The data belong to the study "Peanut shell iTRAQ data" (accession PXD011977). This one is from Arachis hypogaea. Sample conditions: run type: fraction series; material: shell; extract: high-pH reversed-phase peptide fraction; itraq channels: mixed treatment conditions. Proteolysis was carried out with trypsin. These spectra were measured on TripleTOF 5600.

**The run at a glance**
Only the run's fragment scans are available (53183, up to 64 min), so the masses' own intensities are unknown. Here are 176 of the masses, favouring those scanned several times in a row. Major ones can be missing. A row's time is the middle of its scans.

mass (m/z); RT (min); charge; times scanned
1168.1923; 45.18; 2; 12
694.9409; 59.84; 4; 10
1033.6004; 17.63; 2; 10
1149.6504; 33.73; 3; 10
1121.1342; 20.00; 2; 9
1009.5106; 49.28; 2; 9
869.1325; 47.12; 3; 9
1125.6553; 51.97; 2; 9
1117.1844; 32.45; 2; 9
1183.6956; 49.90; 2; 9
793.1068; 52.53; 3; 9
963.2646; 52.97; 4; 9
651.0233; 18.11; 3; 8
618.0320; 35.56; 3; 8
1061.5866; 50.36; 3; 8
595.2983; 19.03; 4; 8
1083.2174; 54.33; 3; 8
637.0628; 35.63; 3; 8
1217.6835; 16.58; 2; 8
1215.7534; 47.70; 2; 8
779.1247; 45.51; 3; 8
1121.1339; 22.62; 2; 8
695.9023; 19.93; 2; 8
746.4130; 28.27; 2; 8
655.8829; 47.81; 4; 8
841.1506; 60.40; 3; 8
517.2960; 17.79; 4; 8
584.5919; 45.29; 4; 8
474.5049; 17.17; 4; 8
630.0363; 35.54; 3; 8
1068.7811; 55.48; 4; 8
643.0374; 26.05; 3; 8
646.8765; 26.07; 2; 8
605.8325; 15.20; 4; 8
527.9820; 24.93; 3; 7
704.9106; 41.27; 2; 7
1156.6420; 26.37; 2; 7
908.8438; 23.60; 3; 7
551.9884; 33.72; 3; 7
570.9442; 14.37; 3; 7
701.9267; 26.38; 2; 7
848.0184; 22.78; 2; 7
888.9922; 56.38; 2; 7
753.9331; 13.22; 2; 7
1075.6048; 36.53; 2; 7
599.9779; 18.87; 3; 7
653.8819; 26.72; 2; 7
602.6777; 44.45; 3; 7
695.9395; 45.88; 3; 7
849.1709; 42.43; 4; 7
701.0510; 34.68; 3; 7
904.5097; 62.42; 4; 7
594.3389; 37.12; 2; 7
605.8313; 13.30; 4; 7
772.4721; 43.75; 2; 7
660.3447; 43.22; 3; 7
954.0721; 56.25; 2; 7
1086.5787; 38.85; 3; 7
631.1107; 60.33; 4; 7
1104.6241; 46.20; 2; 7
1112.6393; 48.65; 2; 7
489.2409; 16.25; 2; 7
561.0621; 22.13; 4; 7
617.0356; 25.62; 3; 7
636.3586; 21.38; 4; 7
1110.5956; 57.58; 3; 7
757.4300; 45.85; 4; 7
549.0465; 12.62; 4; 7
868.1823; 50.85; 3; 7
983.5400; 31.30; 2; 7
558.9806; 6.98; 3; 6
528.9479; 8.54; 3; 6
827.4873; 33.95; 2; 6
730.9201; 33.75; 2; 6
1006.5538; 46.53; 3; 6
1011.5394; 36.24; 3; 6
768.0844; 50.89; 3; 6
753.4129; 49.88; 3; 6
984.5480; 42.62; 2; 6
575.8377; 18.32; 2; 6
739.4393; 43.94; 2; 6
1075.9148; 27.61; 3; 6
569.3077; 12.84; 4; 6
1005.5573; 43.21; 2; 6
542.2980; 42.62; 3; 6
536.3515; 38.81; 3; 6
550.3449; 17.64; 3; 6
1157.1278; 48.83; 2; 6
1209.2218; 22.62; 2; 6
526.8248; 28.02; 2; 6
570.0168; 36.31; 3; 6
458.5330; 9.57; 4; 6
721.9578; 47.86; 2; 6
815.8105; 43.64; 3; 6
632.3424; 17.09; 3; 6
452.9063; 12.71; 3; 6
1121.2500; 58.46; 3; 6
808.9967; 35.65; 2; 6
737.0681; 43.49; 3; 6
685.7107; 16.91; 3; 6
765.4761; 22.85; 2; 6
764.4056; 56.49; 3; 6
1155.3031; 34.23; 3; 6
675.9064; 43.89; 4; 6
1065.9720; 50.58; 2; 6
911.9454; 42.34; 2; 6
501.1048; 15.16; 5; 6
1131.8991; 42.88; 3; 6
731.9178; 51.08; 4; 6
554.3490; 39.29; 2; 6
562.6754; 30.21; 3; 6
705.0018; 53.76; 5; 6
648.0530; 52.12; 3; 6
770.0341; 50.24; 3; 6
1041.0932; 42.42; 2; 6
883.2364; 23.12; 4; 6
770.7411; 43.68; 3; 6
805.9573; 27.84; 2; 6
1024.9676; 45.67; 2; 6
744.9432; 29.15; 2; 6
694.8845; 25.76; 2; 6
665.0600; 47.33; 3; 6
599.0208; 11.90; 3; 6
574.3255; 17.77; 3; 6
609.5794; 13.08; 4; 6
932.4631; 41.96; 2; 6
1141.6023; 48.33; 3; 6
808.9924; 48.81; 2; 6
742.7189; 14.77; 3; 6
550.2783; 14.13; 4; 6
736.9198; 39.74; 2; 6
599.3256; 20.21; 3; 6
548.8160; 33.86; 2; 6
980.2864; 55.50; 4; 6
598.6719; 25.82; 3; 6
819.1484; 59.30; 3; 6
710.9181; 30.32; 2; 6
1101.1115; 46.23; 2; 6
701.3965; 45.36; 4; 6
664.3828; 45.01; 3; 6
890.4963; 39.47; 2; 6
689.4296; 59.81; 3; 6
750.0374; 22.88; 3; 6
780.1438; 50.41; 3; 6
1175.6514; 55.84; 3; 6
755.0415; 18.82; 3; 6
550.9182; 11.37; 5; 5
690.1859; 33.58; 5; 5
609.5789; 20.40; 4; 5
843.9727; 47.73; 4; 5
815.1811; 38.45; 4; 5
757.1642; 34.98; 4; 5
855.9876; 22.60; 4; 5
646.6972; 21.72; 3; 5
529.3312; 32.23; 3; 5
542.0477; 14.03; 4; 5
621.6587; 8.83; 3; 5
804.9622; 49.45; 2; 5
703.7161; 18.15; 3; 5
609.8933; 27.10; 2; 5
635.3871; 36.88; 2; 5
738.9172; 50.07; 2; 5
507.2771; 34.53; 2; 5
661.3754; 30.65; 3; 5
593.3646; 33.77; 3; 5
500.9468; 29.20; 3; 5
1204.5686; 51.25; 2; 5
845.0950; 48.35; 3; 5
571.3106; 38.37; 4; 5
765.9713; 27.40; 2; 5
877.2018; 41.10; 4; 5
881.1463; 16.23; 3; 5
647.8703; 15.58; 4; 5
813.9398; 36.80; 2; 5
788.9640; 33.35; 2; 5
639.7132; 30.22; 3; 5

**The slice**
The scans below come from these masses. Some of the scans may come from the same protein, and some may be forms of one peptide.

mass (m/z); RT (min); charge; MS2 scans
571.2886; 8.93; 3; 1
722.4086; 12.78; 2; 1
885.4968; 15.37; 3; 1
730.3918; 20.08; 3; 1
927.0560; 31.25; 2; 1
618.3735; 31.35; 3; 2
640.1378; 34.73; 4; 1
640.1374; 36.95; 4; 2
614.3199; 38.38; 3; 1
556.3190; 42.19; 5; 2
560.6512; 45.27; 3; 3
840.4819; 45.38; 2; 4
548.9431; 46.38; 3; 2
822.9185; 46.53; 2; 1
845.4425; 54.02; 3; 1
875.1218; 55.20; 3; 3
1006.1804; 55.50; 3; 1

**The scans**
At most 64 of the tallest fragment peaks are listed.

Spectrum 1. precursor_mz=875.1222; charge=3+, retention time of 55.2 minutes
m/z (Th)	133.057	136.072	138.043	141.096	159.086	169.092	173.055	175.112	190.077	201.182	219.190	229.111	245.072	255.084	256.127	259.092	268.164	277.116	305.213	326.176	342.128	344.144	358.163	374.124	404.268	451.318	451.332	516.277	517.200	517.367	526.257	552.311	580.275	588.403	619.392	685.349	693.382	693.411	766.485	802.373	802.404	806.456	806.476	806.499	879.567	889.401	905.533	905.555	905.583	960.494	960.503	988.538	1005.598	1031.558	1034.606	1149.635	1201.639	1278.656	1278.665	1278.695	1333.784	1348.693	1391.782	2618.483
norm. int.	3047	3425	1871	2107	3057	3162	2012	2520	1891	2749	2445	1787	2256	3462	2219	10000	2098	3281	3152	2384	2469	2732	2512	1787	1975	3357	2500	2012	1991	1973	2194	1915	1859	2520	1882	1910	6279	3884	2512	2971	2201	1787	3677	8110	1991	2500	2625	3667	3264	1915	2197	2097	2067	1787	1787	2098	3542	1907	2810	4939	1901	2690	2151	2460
Putative IDs:
1. (+304.21)-GSMIIVEDELETLSPAVEESGN (strong, 90%)
Protein: Cupin type-1 domain-containing protein (Ahy_B06g081675, A0A444YLR8)
Assignments:
b4	693.38
b5	806.48
y3	277.12
whole tag	305.21
y8	802.37
b6	905.53
y9	889.40
b8	1149.64
y2-NH3	173.06
y5-H2O	517.20
a3	552.31
b9	1278.66
b7	1034.61

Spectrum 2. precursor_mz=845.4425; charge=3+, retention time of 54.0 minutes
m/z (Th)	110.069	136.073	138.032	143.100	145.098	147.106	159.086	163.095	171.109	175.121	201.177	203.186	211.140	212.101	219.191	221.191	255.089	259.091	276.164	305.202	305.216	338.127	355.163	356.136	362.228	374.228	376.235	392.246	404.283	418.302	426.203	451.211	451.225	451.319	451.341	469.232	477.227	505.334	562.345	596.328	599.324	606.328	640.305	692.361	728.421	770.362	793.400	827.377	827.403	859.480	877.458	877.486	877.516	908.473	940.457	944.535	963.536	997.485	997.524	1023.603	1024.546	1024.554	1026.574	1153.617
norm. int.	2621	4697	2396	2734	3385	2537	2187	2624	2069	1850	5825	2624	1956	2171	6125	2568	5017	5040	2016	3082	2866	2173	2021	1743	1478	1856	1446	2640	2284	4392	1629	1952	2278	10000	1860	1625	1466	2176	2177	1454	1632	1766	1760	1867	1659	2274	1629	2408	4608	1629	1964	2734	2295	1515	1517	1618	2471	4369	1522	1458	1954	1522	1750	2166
Putative IDs:
1. (+304.21)-SIGPSMFEAEALGLGAMYETR (very strong, 99%)
Protein: Protein-ribulosamine 3-kinase, chloroplastic (Ahy_A02g006074, A0A445E949)
Assignments:
immonium Y	136.07
y9	997.49
whole tag	305.22
b6	877.49
b1	392.25
y7	827.38
y6	770.36
b3	562.35
b2	505.33
y2	276.16
b7	1024.55
y1	175.12
b5-H2O	728.42
b6-H2O	859.48
y8	940.46

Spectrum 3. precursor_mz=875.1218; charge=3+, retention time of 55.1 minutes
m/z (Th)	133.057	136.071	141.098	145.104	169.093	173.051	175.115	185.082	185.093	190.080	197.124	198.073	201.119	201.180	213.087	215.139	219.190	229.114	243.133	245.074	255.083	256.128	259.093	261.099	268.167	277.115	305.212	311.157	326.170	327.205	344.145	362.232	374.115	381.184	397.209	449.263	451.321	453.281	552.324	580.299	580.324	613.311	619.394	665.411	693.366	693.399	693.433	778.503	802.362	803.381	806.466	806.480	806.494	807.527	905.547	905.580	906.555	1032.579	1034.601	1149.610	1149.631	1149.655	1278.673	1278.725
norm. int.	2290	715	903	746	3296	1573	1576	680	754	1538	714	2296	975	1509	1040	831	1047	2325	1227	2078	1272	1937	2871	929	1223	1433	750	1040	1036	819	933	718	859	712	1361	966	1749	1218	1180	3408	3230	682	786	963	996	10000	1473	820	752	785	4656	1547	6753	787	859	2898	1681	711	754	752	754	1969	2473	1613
The same precursor as scan 1 and at about the same time. The peaks in common include scan 1's b5, b6, b7, b8, b9, y3 and y8.
Putative IDs:
1. (+304.21)-GSMIIVEDELETLSPAVEESGN (very strong, 99%)
Protein: Cupin type-1 domain-containing protein (Ahy_B06g081675, A0A444YLR8)
Assignments:
b4	693.40
b3	580.30
b9	1278.67
int(SPA)	256.13
b5	806.48
y2	190.08
y3	277.12
int(PAVE)	397.21
int(PAV)	268.17
b2	449.26
int(VED)	344.15
b6	905.55
b7	1034.60
y8	802.36
b8	1149.61
whole tag	305.21
b1	362.23

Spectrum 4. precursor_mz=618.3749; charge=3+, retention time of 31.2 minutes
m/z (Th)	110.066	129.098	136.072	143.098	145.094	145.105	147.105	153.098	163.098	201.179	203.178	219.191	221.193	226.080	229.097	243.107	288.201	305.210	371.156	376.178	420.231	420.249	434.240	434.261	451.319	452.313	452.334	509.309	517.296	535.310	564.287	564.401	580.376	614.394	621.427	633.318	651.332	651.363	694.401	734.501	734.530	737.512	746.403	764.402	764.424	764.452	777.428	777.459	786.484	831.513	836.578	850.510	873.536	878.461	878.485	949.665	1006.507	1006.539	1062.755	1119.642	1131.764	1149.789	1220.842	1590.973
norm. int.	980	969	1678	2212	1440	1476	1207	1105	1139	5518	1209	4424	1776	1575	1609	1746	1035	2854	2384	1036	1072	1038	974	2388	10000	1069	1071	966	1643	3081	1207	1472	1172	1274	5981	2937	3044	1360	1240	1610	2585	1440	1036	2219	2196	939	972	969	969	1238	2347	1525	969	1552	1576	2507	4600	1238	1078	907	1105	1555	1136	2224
Putative IDs:
1. (+304.21)-DGSSINQLLGIK(+304.21) (very strong, 99%)
Protein: Uncharacterized protein (Ahy_A07g034874, A0A445CCY4)
Assignments:
y1	451.32
y3	621.43
b7	1006.51
b4	651.33
b4-H2O	633.32
whole tag	305.21
b5	764.40
y4	734.50
b6	878.46
y2	564.40
b3	564.29
b1	420.23
b5-H2O	746.40

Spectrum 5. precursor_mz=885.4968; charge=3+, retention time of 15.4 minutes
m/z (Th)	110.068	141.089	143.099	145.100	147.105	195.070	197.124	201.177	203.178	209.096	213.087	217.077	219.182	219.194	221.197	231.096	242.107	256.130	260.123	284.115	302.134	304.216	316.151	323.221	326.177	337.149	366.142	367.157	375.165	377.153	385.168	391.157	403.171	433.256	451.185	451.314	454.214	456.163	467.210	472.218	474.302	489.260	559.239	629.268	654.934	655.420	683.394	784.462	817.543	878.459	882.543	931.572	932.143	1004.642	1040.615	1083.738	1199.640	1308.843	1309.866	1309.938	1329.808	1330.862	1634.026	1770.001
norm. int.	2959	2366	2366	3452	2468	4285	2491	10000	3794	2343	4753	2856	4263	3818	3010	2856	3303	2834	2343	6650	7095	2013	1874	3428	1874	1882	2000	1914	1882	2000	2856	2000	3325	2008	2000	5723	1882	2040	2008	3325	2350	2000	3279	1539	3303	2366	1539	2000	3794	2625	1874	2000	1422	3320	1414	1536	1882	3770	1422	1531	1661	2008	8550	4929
Putative IDs:
1. (+42.01)-TSATSSSEVEPVEPQSLK(+304.21)K(+304.21) (strong, 90%)
Protein: Uncharacterized protein (Ahy_A04g020829, A0A445DIX8)
Assignments:
y9	1634.03
b3	302.13
y1	451.31
b2-H2O	213.09
y6	1308.84
y6++	654.93
b6-H2O	559.24
b2	231.10
b4-H2O	385.17
int(SAT)	260.12
y11++	931.57
int(SEV)	316.15
y4	1083.74

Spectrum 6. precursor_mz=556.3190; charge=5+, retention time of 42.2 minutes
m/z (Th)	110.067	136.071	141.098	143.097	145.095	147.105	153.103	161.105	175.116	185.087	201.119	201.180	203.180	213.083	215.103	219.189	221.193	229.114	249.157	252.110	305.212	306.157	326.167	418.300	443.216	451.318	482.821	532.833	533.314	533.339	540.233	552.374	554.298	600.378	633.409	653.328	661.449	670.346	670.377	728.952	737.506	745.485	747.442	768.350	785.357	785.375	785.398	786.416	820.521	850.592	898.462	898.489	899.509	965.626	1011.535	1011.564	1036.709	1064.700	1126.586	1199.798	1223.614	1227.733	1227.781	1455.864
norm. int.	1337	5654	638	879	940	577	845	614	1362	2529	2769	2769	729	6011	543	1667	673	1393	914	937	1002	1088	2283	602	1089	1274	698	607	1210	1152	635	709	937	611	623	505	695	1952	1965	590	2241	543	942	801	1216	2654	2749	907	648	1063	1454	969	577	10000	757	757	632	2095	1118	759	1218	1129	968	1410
Putative IDs:
1. (+304.21)-K(+304.21)LDVYIDVPDIIDINHMR (very strong, 99%)
Protein: Ubiquitin carboxyl-terminal hydrolase (Ahy_A08g040170, A0A445BYR5)
Assignments:
b3	965.63
y6	785.38
int(PDI)	326.17
b1	737.51
b4	1064.70
y5	670.35
y7	898.46
b7	1455.86
y1	175.12
y10	1223.61
b5	1227.73
y9	1126.59
y3	443.22
y2	306.16
b2	850.59
whole tag	305.21
y6-NH3	768.35
y8	1011.54
y4-NH3	540.23
y5-NH3	653.33

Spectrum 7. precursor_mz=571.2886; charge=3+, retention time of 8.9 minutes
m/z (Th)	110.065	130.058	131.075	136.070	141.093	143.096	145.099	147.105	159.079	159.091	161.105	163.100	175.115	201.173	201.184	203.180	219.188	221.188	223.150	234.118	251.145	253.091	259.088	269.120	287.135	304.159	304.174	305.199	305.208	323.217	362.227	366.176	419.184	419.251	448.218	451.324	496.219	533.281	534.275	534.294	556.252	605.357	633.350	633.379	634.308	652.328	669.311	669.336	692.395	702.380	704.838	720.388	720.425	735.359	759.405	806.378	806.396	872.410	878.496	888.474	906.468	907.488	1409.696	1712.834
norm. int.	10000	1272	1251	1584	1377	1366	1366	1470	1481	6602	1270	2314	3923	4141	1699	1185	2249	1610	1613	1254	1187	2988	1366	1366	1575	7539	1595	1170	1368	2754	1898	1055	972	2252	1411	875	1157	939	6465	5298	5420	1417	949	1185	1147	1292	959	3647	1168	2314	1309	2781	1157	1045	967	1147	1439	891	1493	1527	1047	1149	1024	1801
Putative IDs:
1. (+304.21)-GGDVSWHIHDER (very strong, 99%)
Protein: Aminomethyltransferase (Ahy_A04g021200, A0A445DJP1)
Assignments:
y2	304.16
immonium W	159.09
b3	534.28
y4	556.25
y1	175.12
y5	669.34
b5	720.39
b5-H2O	702.38
b2	419.25
b1	362.23
y2-NH3	287.14
y6	806.40
a4	605.36
b10++	704.84
int(IHD)	366.18
b6	906.47
y3	419.18
b4	633.35

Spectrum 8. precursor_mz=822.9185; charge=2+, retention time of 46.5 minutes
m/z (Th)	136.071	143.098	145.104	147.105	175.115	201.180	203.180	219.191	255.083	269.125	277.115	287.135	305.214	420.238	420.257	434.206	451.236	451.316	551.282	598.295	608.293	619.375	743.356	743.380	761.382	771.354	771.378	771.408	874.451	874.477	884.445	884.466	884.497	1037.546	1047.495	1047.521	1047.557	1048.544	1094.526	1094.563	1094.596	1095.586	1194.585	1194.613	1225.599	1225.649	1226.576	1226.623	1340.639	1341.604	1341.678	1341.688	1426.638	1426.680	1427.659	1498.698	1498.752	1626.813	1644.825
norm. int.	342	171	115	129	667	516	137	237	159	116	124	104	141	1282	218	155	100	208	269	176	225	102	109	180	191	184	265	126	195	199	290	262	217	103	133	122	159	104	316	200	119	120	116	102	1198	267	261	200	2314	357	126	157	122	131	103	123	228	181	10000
Putative IDs:
1. (+304.21)-DMGYLYFFER (strong, 90%)
Protein: Ubiquitin carboxyl-terminal hydrolase (Ahy_A08g040170, A0A445BYR5)
Assignments:
b1	420.24
y8	1094.53
b5	884.45
b2	551.28
b3	608.29
y6	874.45
b4	771.35
y4	598.30
y3-NH3	434.21
whole tag	305.21
b6	1047.52
b7	1194.59
y5-H2O	743.36
y2-NH3	287.14
y3	451.24

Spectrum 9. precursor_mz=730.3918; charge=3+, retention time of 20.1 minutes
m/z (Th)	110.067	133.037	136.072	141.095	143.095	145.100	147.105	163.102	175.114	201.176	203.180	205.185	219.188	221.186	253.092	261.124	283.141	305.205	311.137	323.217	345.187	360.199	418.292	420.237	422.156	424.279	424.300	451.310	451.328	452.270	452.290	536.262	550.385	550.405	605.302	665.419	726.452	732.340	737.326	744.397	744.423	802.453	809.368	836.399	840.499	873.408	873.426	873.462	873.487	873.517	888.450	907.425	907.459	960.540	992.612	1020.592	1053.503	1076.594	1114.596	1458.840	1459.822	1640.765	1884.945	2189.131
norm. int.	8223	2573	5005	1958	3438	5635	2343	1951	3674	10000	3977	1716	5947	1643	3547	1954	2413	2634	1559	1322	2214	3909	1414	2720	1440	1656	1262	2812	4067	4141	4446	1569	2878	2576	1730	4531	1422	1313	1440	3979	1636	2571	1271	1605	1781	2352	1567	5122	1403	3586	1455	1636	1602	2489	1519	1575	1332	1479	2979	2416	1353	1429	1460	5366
Putative IDs:
1. (+304.21)-FYEELQN(+0.98)GTHDVK(+304.21) (moderate, 75%)
2. (+304.21)-FYEELQNGTHDVK(+304.21) picked at isotope +1 (very weak, 10%)
The 1 Da shift has two readings: isotope or deamidation.
Protein: XS domain-containing protein (Ahy_A03g011363, A0A445DQL1)
Assignments for the first candidate:
parent	2189.13
y3	665.42
b1	452.29
y5++	452.27
b3	744.40
y2	550.39
y1	451.31
y6	960.54
a1	424.28
b4	873.43

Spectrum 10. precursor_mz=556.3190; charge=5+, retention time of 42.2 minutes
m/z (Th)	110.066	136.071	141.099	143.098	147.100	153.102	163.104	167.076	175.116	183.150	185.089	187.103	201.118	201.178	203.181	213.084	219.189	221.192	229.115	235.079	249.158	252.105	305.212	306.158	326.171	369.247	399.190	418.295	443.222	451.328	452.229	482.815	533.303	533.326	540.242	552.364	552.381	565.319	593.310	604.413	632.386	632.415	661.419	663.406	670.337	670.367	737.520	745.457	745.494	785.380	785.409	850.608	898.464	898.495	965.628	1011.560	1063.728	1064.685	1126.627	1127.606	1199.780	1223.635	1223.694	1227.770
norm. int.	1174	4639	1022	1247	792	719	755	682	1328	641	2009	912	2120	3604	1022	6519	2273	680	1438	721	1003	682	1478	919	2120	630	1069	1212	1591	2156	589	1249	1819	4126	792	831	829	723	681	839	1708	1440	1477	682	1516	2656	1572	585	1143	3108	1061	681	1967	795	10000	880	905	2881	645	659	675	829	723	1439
The same precursor as scan 6 and at about the same time. Shared peaks include scan 6's b4, y1, y2, y3, y5, y6, y7 and y10.
Putative IDs:
1. (+304.21)-K(+304.21)LDVYIDVPDIIDINHMR (very strong, 99%)
Protein: Ubiquitin carboxyl-terminal hydrolase (Ahy_A08g040170, A0A445BYR5)
Assignments:
b3	965.63
y6	785.38
b4	1064.69
y7	898.46
y3	443.22
b1	737.52
y5	670.34
b5	1227.77
y1	175.12
y2	306.16
y8	1011.56
y10	1223.64
y4-NH3	540.24
b2	850.61

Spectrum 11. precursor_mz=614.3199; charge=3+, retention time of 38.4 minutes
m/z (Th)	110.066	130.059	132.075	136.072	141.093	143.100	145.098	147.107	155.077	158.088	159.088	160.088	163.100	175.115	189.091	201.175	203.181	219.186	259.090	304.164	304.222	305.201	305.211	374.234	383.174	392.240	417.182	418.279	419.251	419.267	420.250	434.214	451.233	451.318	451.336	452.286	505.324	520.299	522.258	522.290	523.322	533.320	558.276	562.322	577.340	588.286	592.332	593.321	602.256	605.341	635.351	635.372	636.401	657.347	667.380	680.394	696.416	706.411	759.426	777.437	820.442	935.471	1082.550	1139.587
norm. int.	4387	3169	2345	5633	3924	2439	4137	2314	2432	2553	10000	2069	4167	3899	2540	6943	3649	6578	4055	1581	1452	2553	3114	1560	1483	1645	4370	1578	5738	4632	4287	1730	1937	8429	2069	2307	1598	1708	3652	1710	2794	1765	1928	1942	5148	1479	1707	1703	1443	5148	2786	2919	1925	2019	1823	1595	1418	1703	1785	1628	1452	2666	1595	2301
Putative IDs:
1. (+304.21)-NWPGFDNALAFER (very strong, 99%)
Protein: XS domain-containing protein (Ahy_A03g011363, A0A445DQL1)
Assignments:
b1	419.25
a2	577.34
b2	605.34
y4	522.26
y5	635.35
y8	935.47
y3	451.23
b4	759.43
y3-NH3	434.21
y9	1082.55
y2	304.16
y7	820.44

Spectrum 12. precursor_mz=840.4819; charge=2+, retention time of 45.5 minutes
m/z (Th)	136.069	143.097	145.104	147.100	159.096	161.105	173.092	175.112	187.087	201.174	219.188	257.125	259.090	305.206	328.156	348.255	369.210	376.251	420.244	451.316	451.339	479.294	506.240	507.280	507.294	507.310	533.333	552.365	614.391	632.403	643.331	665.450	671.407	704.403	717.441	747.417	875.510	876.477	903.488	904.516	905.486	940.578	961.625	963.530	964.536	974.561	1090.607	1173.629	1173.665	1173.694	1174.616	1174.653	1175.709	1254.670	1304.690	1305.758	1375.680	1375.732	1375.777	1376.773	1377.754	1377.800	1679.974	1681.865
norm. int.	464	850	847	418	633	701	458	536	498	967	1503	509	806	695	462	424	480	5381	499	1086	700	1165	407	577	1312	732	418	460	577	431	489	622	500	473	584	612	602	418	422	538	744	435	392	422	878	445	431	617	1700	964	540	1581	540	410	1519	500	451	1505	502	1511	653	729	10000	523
Putative IDs:
1. (+304.21)-AMPLPVLMNSFR (strong, 90%)
Protein: Cupin type-1 domain-containing protein (Ahy_B06g081675, A0A444YLR8)
Assignments:
b1	376.25
y11	1304.69
b2	507.29
a2	479.29
y10	1173.63
b4	717.44
a1	348.26
b9-NH3	1254.67
y4-NH3	506.24

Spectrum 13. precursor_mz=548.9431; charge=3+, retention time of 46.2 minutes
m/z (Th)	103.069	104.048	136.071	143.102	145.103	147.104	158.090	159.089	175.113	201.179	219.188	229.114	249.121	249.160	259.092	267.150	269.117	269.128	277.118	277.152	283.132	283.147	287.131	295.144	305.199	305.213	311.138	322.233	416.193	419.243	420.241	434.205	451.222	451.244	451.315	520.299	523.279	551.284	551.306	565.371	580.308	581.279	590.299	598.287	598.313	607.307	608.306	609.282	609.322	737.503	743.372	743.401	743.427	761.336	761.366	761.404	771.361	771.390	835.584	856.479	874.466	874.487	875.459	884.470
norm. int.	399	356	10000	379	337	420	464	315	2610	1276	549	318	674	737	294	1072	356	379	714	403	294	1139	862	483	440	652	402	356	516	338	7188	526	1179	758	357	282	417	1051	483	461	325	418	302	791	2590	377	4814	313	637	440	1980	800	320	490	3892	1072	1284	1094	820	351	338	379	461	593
The same neutral mass as scan 8, in a different charge state and at about the same time. Recurring here: that scan's b1, b2, b3, b4 and y4.
Putative IDs:
1. (+304.21)-DMGYLYFFER (very strong, 99%)
Protein: Ubiquitin carboxyl-terminal hydrolase (Ahy_A08g040170, A0A445BYR5)
Assignments:
b1	420.24
b3	608.31
y5	761.37
a4	743.37
b4	771.36
y3	451.22
b2	551.28
y2-NH3	287.13
y4	598.29
whole tag	305.21
y3-NH3	434.21
y1-NH3	158.09
y4-NH3	581.28
a2	523.28
a3	580.31
b3-H2O	590.30

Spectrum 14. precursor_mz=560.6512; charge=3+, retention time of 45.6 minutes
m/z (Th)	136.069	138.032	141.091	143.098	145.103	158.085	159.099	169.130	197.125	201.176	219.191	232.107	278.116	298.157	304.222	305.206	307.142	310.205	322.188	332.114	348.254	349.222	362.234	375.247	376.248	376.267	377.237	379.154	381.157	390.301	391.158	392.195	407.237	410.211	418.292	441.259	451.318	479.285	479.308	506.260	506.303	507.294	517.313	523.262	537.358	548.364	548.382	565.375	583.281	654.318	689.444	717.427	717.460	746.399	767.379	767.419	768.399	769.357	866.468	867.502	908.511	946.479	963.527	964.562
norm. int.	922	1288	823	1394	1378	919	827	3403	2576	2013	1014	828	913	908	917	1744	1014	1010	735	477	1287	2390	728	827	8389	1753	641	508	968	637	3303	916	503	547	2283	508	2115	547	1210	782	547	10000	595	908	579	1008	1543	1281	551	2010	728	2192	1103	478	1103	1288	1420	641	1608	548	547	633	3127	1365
Same neutral mass as scan 12, at another charge and at about the same time. The peaks in common include scan 12's b1, b2 and b4.
Putative IDs:
1. (+304.21)-AMPLPVLMNSFR (very strong, 99%)
Protein: Cupin type-1 domain-containing protein (Ahy_B06g081675, A0A444YLR8)
Assignments:
b2	507.29
b1	376.25
y8	963.53
b4	717.43
y7	866.47
a1	348.25
y6	767.38
y3-NH3	392.20
y4	523.26
y2	322.19
y8-NH3	946.48

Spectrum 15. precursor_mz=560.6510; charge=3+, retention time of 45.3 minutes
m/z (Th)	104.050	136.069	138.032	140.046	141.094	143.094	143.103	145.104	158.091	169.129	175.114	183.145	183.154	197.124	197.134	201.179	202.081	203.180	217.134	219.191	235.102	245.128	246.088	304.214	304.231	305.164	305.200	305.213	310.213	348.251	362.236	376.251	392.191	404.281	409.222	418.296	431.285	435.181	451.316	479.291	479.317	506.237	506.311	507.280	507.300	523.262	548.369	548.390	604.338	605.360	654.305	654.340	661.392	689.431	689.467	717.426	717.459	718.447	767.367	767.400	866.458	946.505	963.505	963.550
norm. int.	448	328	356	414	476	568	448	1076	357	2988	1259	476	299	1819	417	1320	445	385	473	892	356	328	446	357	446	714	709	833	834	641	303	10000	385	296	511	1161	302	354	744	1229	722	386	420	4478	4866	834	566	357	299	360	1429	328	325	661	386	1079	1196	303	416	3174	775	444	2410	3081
Same precursor as scan 14 and at about the same time. Recurring here: that scan's b1, b2, b4, y4 and y7.
Putative IDs:
1. (+304.21)-AMPLPVLMNSFR (very strong, 99%)
Protein: Cupin type-1 domain-containing protein (Ahy_B06g081675, A0A444YLR8)
Assignments:
b1	376.25
b2	507.30
y6	767.40
y8	963.51
y5	654.31
a2	479.29
b4	717.43
int(LPV)	310.21
y4	523.26
whole tag	305.21
y7	866.46
y2-NH3	305.16
a4	689.43
a1	348.25
y3	409.22
int(NS)	202.08
y4-NH3	506.24
y3-NH3	392.19
y1-NH3	158.09
b3	604.34

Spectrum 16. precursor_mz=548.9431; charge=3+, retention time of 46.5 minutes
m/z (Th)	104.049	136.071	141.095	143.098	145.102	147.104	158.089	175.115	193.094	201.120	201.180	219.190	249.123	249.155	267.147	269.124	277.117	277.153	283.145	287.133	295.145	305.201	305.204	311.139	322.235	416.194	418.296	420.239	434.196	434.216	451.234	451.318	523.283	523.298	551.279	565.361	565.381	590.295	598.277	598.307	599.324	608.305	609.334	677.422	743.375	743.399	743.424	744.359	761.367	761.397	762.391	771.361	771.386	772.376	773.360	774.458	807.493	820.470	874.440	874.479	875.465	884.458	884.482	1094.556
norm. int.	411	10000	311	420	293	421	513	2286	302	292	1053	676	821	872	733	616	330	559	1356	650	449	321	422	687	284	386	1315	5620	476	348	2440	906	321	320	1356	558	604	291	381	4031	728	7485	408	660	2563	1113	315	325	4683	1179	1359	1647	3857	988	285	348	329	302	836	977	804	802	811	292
Same precursor as scan 13 and at about the same time. The peaks in common include scan 13's b1, b2, b3, b4, y3 and y5.
Putative IDs:
1. (+304.21)-DMGYLYFFER (very strong, 99%)
Protein: Ubiquitin carboxyl-terminal hydrolase (Ahy_A08g040170, A0A445BYR5)
Assignments:
b3	608.31
b1	420.24
y5	761.37
y4	598.31
a4	743.38
y3	451.23
b4	771.36
b2	551.28
y6	874.44
b5	884.46
y2-NH3	287.13
y3-NH3	434.20
a2	523.28
b3-H2O	590.30

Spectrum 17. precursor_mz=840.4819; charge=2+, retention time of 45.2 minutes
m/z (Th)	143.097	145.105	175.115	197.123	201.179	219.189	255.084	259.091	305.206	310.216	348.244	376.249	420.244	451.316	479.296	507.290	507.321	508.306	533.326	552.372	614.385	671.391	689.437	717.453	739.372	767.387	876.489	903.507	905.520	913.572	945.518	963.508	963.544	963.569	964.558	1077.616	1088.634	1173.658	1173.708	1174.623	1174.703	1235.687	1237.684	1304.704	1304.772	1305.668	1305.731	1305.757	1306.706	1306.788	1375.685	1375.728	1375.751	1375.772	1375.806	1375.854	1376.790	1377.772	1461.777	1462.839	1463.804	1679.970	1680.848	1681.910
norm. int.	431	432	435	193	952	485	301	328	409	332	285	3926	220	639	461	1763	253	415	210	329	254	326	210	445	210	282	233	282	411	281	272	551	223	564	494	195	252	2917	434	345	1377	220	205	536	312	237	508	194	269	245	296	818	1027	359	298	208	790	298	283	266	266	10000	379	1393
The same neutral mass as scan 14, in a different charge state and at about the same time. The peaks in common include scan 14's b1, b2, y6 and y8.
Putative IDs:
1. (+304.21)-AMPLPVLMNSFR (strong, 90%)
Protein: Cupin type-1 domain-containing protein (Ahy_B06g081675, A0A444YLR8)
Assignments:
b1	376.25
b2	507.29
y8	963.51
a2	479.30
y6	767.39

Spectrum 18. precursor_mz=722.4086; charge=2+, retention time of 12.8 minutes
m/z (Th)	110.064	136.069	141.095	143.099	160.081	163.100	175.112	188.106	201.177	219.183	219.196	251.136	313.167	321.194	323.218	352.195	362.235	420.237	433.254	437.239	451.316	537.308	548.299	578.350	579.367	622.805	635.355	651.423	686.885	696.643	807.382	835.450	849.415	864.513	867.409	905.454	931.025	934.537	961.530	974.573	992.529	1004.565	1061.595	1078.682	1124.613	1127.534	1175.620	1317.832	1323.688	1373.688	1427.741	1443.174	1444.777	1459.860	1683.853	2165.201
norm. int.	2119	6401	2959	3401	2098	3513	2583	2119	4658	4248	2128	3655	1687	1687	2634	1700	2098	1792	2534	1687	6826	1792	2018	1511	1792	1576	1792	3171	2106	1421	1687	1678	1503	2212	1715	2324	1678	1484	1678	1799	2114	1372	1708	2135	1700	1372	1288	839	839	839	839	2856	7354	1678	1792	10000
Putative IDs: unassigned

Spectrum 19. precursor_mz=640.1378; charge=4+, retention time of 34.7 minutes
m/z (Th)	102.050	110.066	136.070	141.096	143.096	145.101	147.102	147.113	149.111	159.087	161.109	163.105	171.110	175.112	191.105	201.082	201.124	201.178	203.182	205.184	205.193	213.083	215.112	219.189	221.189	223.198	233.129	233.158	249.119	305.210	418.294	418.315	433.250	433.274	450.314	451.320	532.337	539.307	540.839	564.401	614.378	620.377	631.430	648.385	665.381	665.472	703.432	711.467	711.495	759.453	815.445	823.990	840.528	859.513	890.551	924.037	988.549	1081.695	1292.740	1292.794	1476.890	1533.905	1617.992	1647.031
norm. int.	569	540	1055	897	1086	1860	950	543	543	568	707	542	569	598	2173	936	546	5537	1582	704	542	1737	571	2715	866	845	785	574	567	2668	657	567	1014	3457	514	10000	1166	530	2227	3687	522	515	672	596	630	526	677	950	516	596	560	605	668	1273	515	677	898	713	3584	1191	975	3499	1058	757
Putative IDs:
1. (+304.21)-QSQK(+304.21)PDIAGLAEFLK(+304.21) (weak, 50%)
2. (+304.21)-QSQK(+304.21)PDLAGLAEFLK(+304.21) (weak, 50%)
The I/L forms fit the peaks equally well.
Protein: Adenylyl cyclase-associated protein (Ahy_A07g035569, A0A445CE54)
Assignments for the first candidate:
y1	451.32
y2	564.40
b6	1292.74
b9	1533.91
b1	433.27
b4++	540.84
b11++	859.51
y7-H2O++	532.34
b8	1476.89
y3	711.47
b13-H2O++	988.55
b7++	703.43
b12++	924.04
y4	840.53
b10++	823.99
a3	620.38

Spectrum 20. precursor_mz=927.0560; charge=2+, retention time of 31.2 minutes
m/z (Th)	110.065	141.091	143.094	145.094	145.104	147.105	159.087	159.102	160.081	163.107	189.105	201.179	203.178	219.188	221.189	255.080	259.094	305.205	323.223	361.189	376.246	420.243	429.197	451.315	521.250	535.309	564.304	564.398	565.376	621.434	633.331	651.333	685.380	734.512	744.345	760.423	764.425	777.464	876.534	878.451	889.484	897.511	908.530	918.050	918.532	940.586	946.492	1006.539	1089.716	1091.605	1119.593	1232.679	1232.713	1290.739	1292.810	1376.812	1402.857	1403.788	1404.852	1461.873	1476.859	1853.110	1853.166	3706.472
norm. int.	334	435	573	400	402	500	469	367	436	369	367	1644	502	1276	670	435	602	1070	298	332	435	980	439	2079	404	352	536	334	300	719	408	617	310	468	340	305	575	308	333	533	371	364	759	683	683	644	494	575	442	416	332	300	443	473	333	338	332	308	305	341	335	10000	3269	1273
The same neutral mass as scan 4, at another charge and at about the same time. Recurring here: scan 4's b4, b6, y1, y2, y3 and y4.
Putative IDs:
1. (+304.21)-DGSSINQLLGIK(+304.21) (very strong, 99%)
Protein: Uncharacterized protein (Ahy_A07g034874, A0A445CCY4)
Assignments:
parent	1853.11
y1	451.32
b1	420.24
y3	621.43
parent-H2O++	918.05
parent-NH3++	918.53
b4	651.33
b3	564.30
b6	878.45
y4	734.51
a8	1091.61
y2	564.40
b8	1119.59
b9	1232.68

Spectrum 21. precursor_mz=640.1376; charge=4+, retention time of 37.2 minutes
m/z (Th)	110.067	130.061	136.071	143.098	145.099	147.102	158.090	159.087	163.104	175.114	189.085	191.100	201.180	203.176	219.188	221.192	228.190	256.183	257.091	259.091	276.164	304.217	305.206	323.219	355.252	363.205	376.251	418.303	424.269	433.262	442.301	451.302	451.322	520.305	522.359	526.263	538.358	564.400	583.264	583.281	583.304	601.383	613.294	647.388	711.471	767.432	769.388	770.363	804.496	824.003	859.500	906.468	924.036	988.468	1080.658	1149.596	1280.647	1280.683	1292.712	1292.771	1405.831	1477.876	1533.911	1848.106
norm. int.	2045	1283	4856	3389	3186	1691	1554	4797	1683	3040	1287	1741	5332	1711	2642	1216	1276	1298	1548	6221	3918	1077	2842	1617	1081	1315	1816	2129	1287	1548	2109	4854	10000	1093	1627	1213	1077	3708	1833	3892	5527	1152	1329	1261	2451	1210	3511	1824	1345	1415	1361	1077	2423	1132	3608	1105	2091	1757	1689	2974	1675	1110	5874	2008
Putative IDs:
1. (+304.21)-QSQK(+304.21)PDIAGLAEFLK(+304.21) (weak, 50%)
2. (+304.21)-QSQK(+304.21)PDLAGLAEFLK(+304.21) (weak, 50%)
The I/L forms fit the peaks equally well.
Protein: Adenylyl cyclase-associated protein (Ahy_A07g035569, A0A445CE54)
Assignments for the first candidate:
y1	451.32
b9	1533.91
y2	564.40
b4	1080.66
y3	711.47
b12++	924.04
b7	1405.83
b10++	824.00
b11++	859.50
b9++	767.43
y11	1477.88
b2	520.31

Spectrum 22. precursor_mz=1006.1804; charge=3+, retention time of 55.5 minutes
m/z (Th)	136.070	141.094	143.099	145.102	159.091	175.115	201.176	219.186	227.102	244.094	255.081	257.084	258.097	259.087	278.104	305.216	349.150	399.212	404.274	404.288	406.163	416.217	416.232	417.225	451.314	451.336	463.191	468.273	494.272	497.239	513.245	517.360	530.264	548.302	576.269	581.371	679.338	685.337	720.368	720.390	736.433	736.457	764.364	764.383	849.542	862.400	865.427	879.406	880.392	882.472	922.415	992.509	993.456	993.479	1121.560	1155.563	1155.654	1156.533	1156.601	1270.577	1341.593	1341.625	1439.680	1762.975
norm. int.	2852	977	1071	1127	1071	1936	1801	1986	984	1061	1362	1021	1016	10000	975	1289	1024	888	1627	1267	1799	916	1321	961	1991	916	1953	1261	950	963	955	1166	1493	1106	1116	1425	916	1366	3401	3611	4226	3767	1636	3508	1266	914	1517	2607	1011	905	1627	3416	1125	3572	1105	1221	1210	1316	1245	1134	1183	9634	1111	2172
Putative IDs:
1. (+304.21)-NEMGEGAYNAVVAALTEIN(+0.98)AYNPSGR (moderate, 70%)
2. (+304.21)-NEMGEGAYNAVVAALTEINAYNPSGR picked at isotope +1 (very weak, 20%)
The 1 Da shift has two readings: isotope or deamidation.
Protein: XS domain-containing protein (Ahy_A03g011363, A0A445DQL1)
Assignments for the first candidate:
y8	879.41
y7	764.36
b6	922.42
y17-NH3++	865.43
y5	530.26
y4	416.23
b8	1156.53
b10	1341.59
b9	1270.58
b7	993.46
b2	548.30
y5-NH3	513.25
b3	679.34

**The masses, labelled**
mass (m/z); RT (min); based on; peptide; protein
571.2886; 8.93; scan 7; (+304.21)-GGDVSWHIHDER; Aminomethyltransferase (A0A445DJP1)
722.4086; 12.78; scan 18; unknown; -
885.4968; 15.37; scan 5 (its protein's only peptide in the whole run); (+42.01)-TSATSSSEVEPVEPQSLK(+304.21)K(+304.21); Uncharacterized protein (A0A445DIX8) (rests on one peptide)
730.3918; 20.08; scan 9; (+304.21)-FYEELQN(+0.98)GTHDVK(+304.21) (uncertain); XS domain-containing protein (A0A445DQL1)
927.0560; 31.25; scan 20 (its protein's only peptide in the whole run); (+304.21)-DGSSINQLLGIK(+304.21); Uncharacterized protein (A0A445CCY4) (rests on one peptide)
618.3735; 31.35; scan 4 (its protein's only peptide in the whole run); (+304.21)-DGSSINQLLGIK(+304.21); Uncharacterized protein (A0A445CCY4) (rests on one peptide)
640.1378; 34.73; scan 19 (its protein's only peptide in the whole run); (+304.21)-QSQK(+304.21)PDIAGLAEFLK(+304.21) (I or L uncertain); Adenylyl cyclase-associated protein (A0A445CE54) (rests on one peptide)
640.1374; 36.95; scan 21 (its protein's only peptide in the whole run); (+304.21)-QSQK(+304.21)PDIAGLAEFLK(+304.21) (I or L uncertain); Adenylyl cyclase-associated protein (A0A445CE54) (rests on one peptide)
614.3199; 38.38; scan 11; (+304.21)-NWPGFDNALAFER; XS domain-containing protein (A0A445DQL1)
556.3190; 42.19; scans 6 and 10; (+304.21)-K(+304.21)LDVYIDVPDIIDINHMR; Ubiquitin carboxyl-terminal hydrolase (A0A445BYR5)
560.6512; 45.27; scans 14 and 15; (+304.21)-AMPLPVLMNSFR; Cupin type-1 domain-containing protein (A0A444YLR8)
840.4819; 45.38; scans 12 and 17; (+304.21)-AMPLPVLMNSFR; Cupin type-1 domain-containing protein (A0A444YLR8)
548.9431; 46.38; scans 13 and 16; (+304.21)-DMGYLYFFER; Ubiquitin carboxyl-terminal hydrolase (A0A445BYR5)
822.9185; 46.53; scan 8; (+304.21)-DMGYLYFFER; Ubiquitin carboxyl-terminal hydrolase (A0A445BYR5)
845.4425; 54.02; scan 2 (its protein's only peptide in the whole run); (+304.21)-SIGPSMFEAEALGLGAMYETR; Protein-ribulosamine 3-kinase, chloroplastic (A0A445E949) (rests on one peptide)
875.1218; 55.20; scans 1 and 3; (+304.21)-GSMIIVEDELETLSPAVEESGN; Cupin type-1 domain-containing protein (A0A444YLR8)
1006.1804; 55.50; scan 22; (+304.21)-NEMGEGAYNAVVAALTEIN(+0.98)AYNPSGR (uncertain); XS domain-containing protein (A0A445DQL1)

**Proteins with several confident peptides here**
- Scans 1, 3, 12, 14, 15 and 17: 2 peptides of Cupin type-1 domain-containing protein (Ahy_B06g081675, A0A444YLR8). These scans cover residues 227-248 and 397-408 of its 435 residues.
- Scans 6, 8, 10, 13 and 16: 2 peptides of Ubiquitin carboxyl-terminal hydrolase (Ahy_A08g040170, A0A445BYR5). These scans cover residues 581-598 and 798-807 of its 810 residues.
- Scans 9, 11 and 22: 3 peptides of XS domain-containing protein (Ahy_A03g011363, A0A445DQL1). These scans cover residues 23-35, 179-191 and 503-528 of its 906 residues.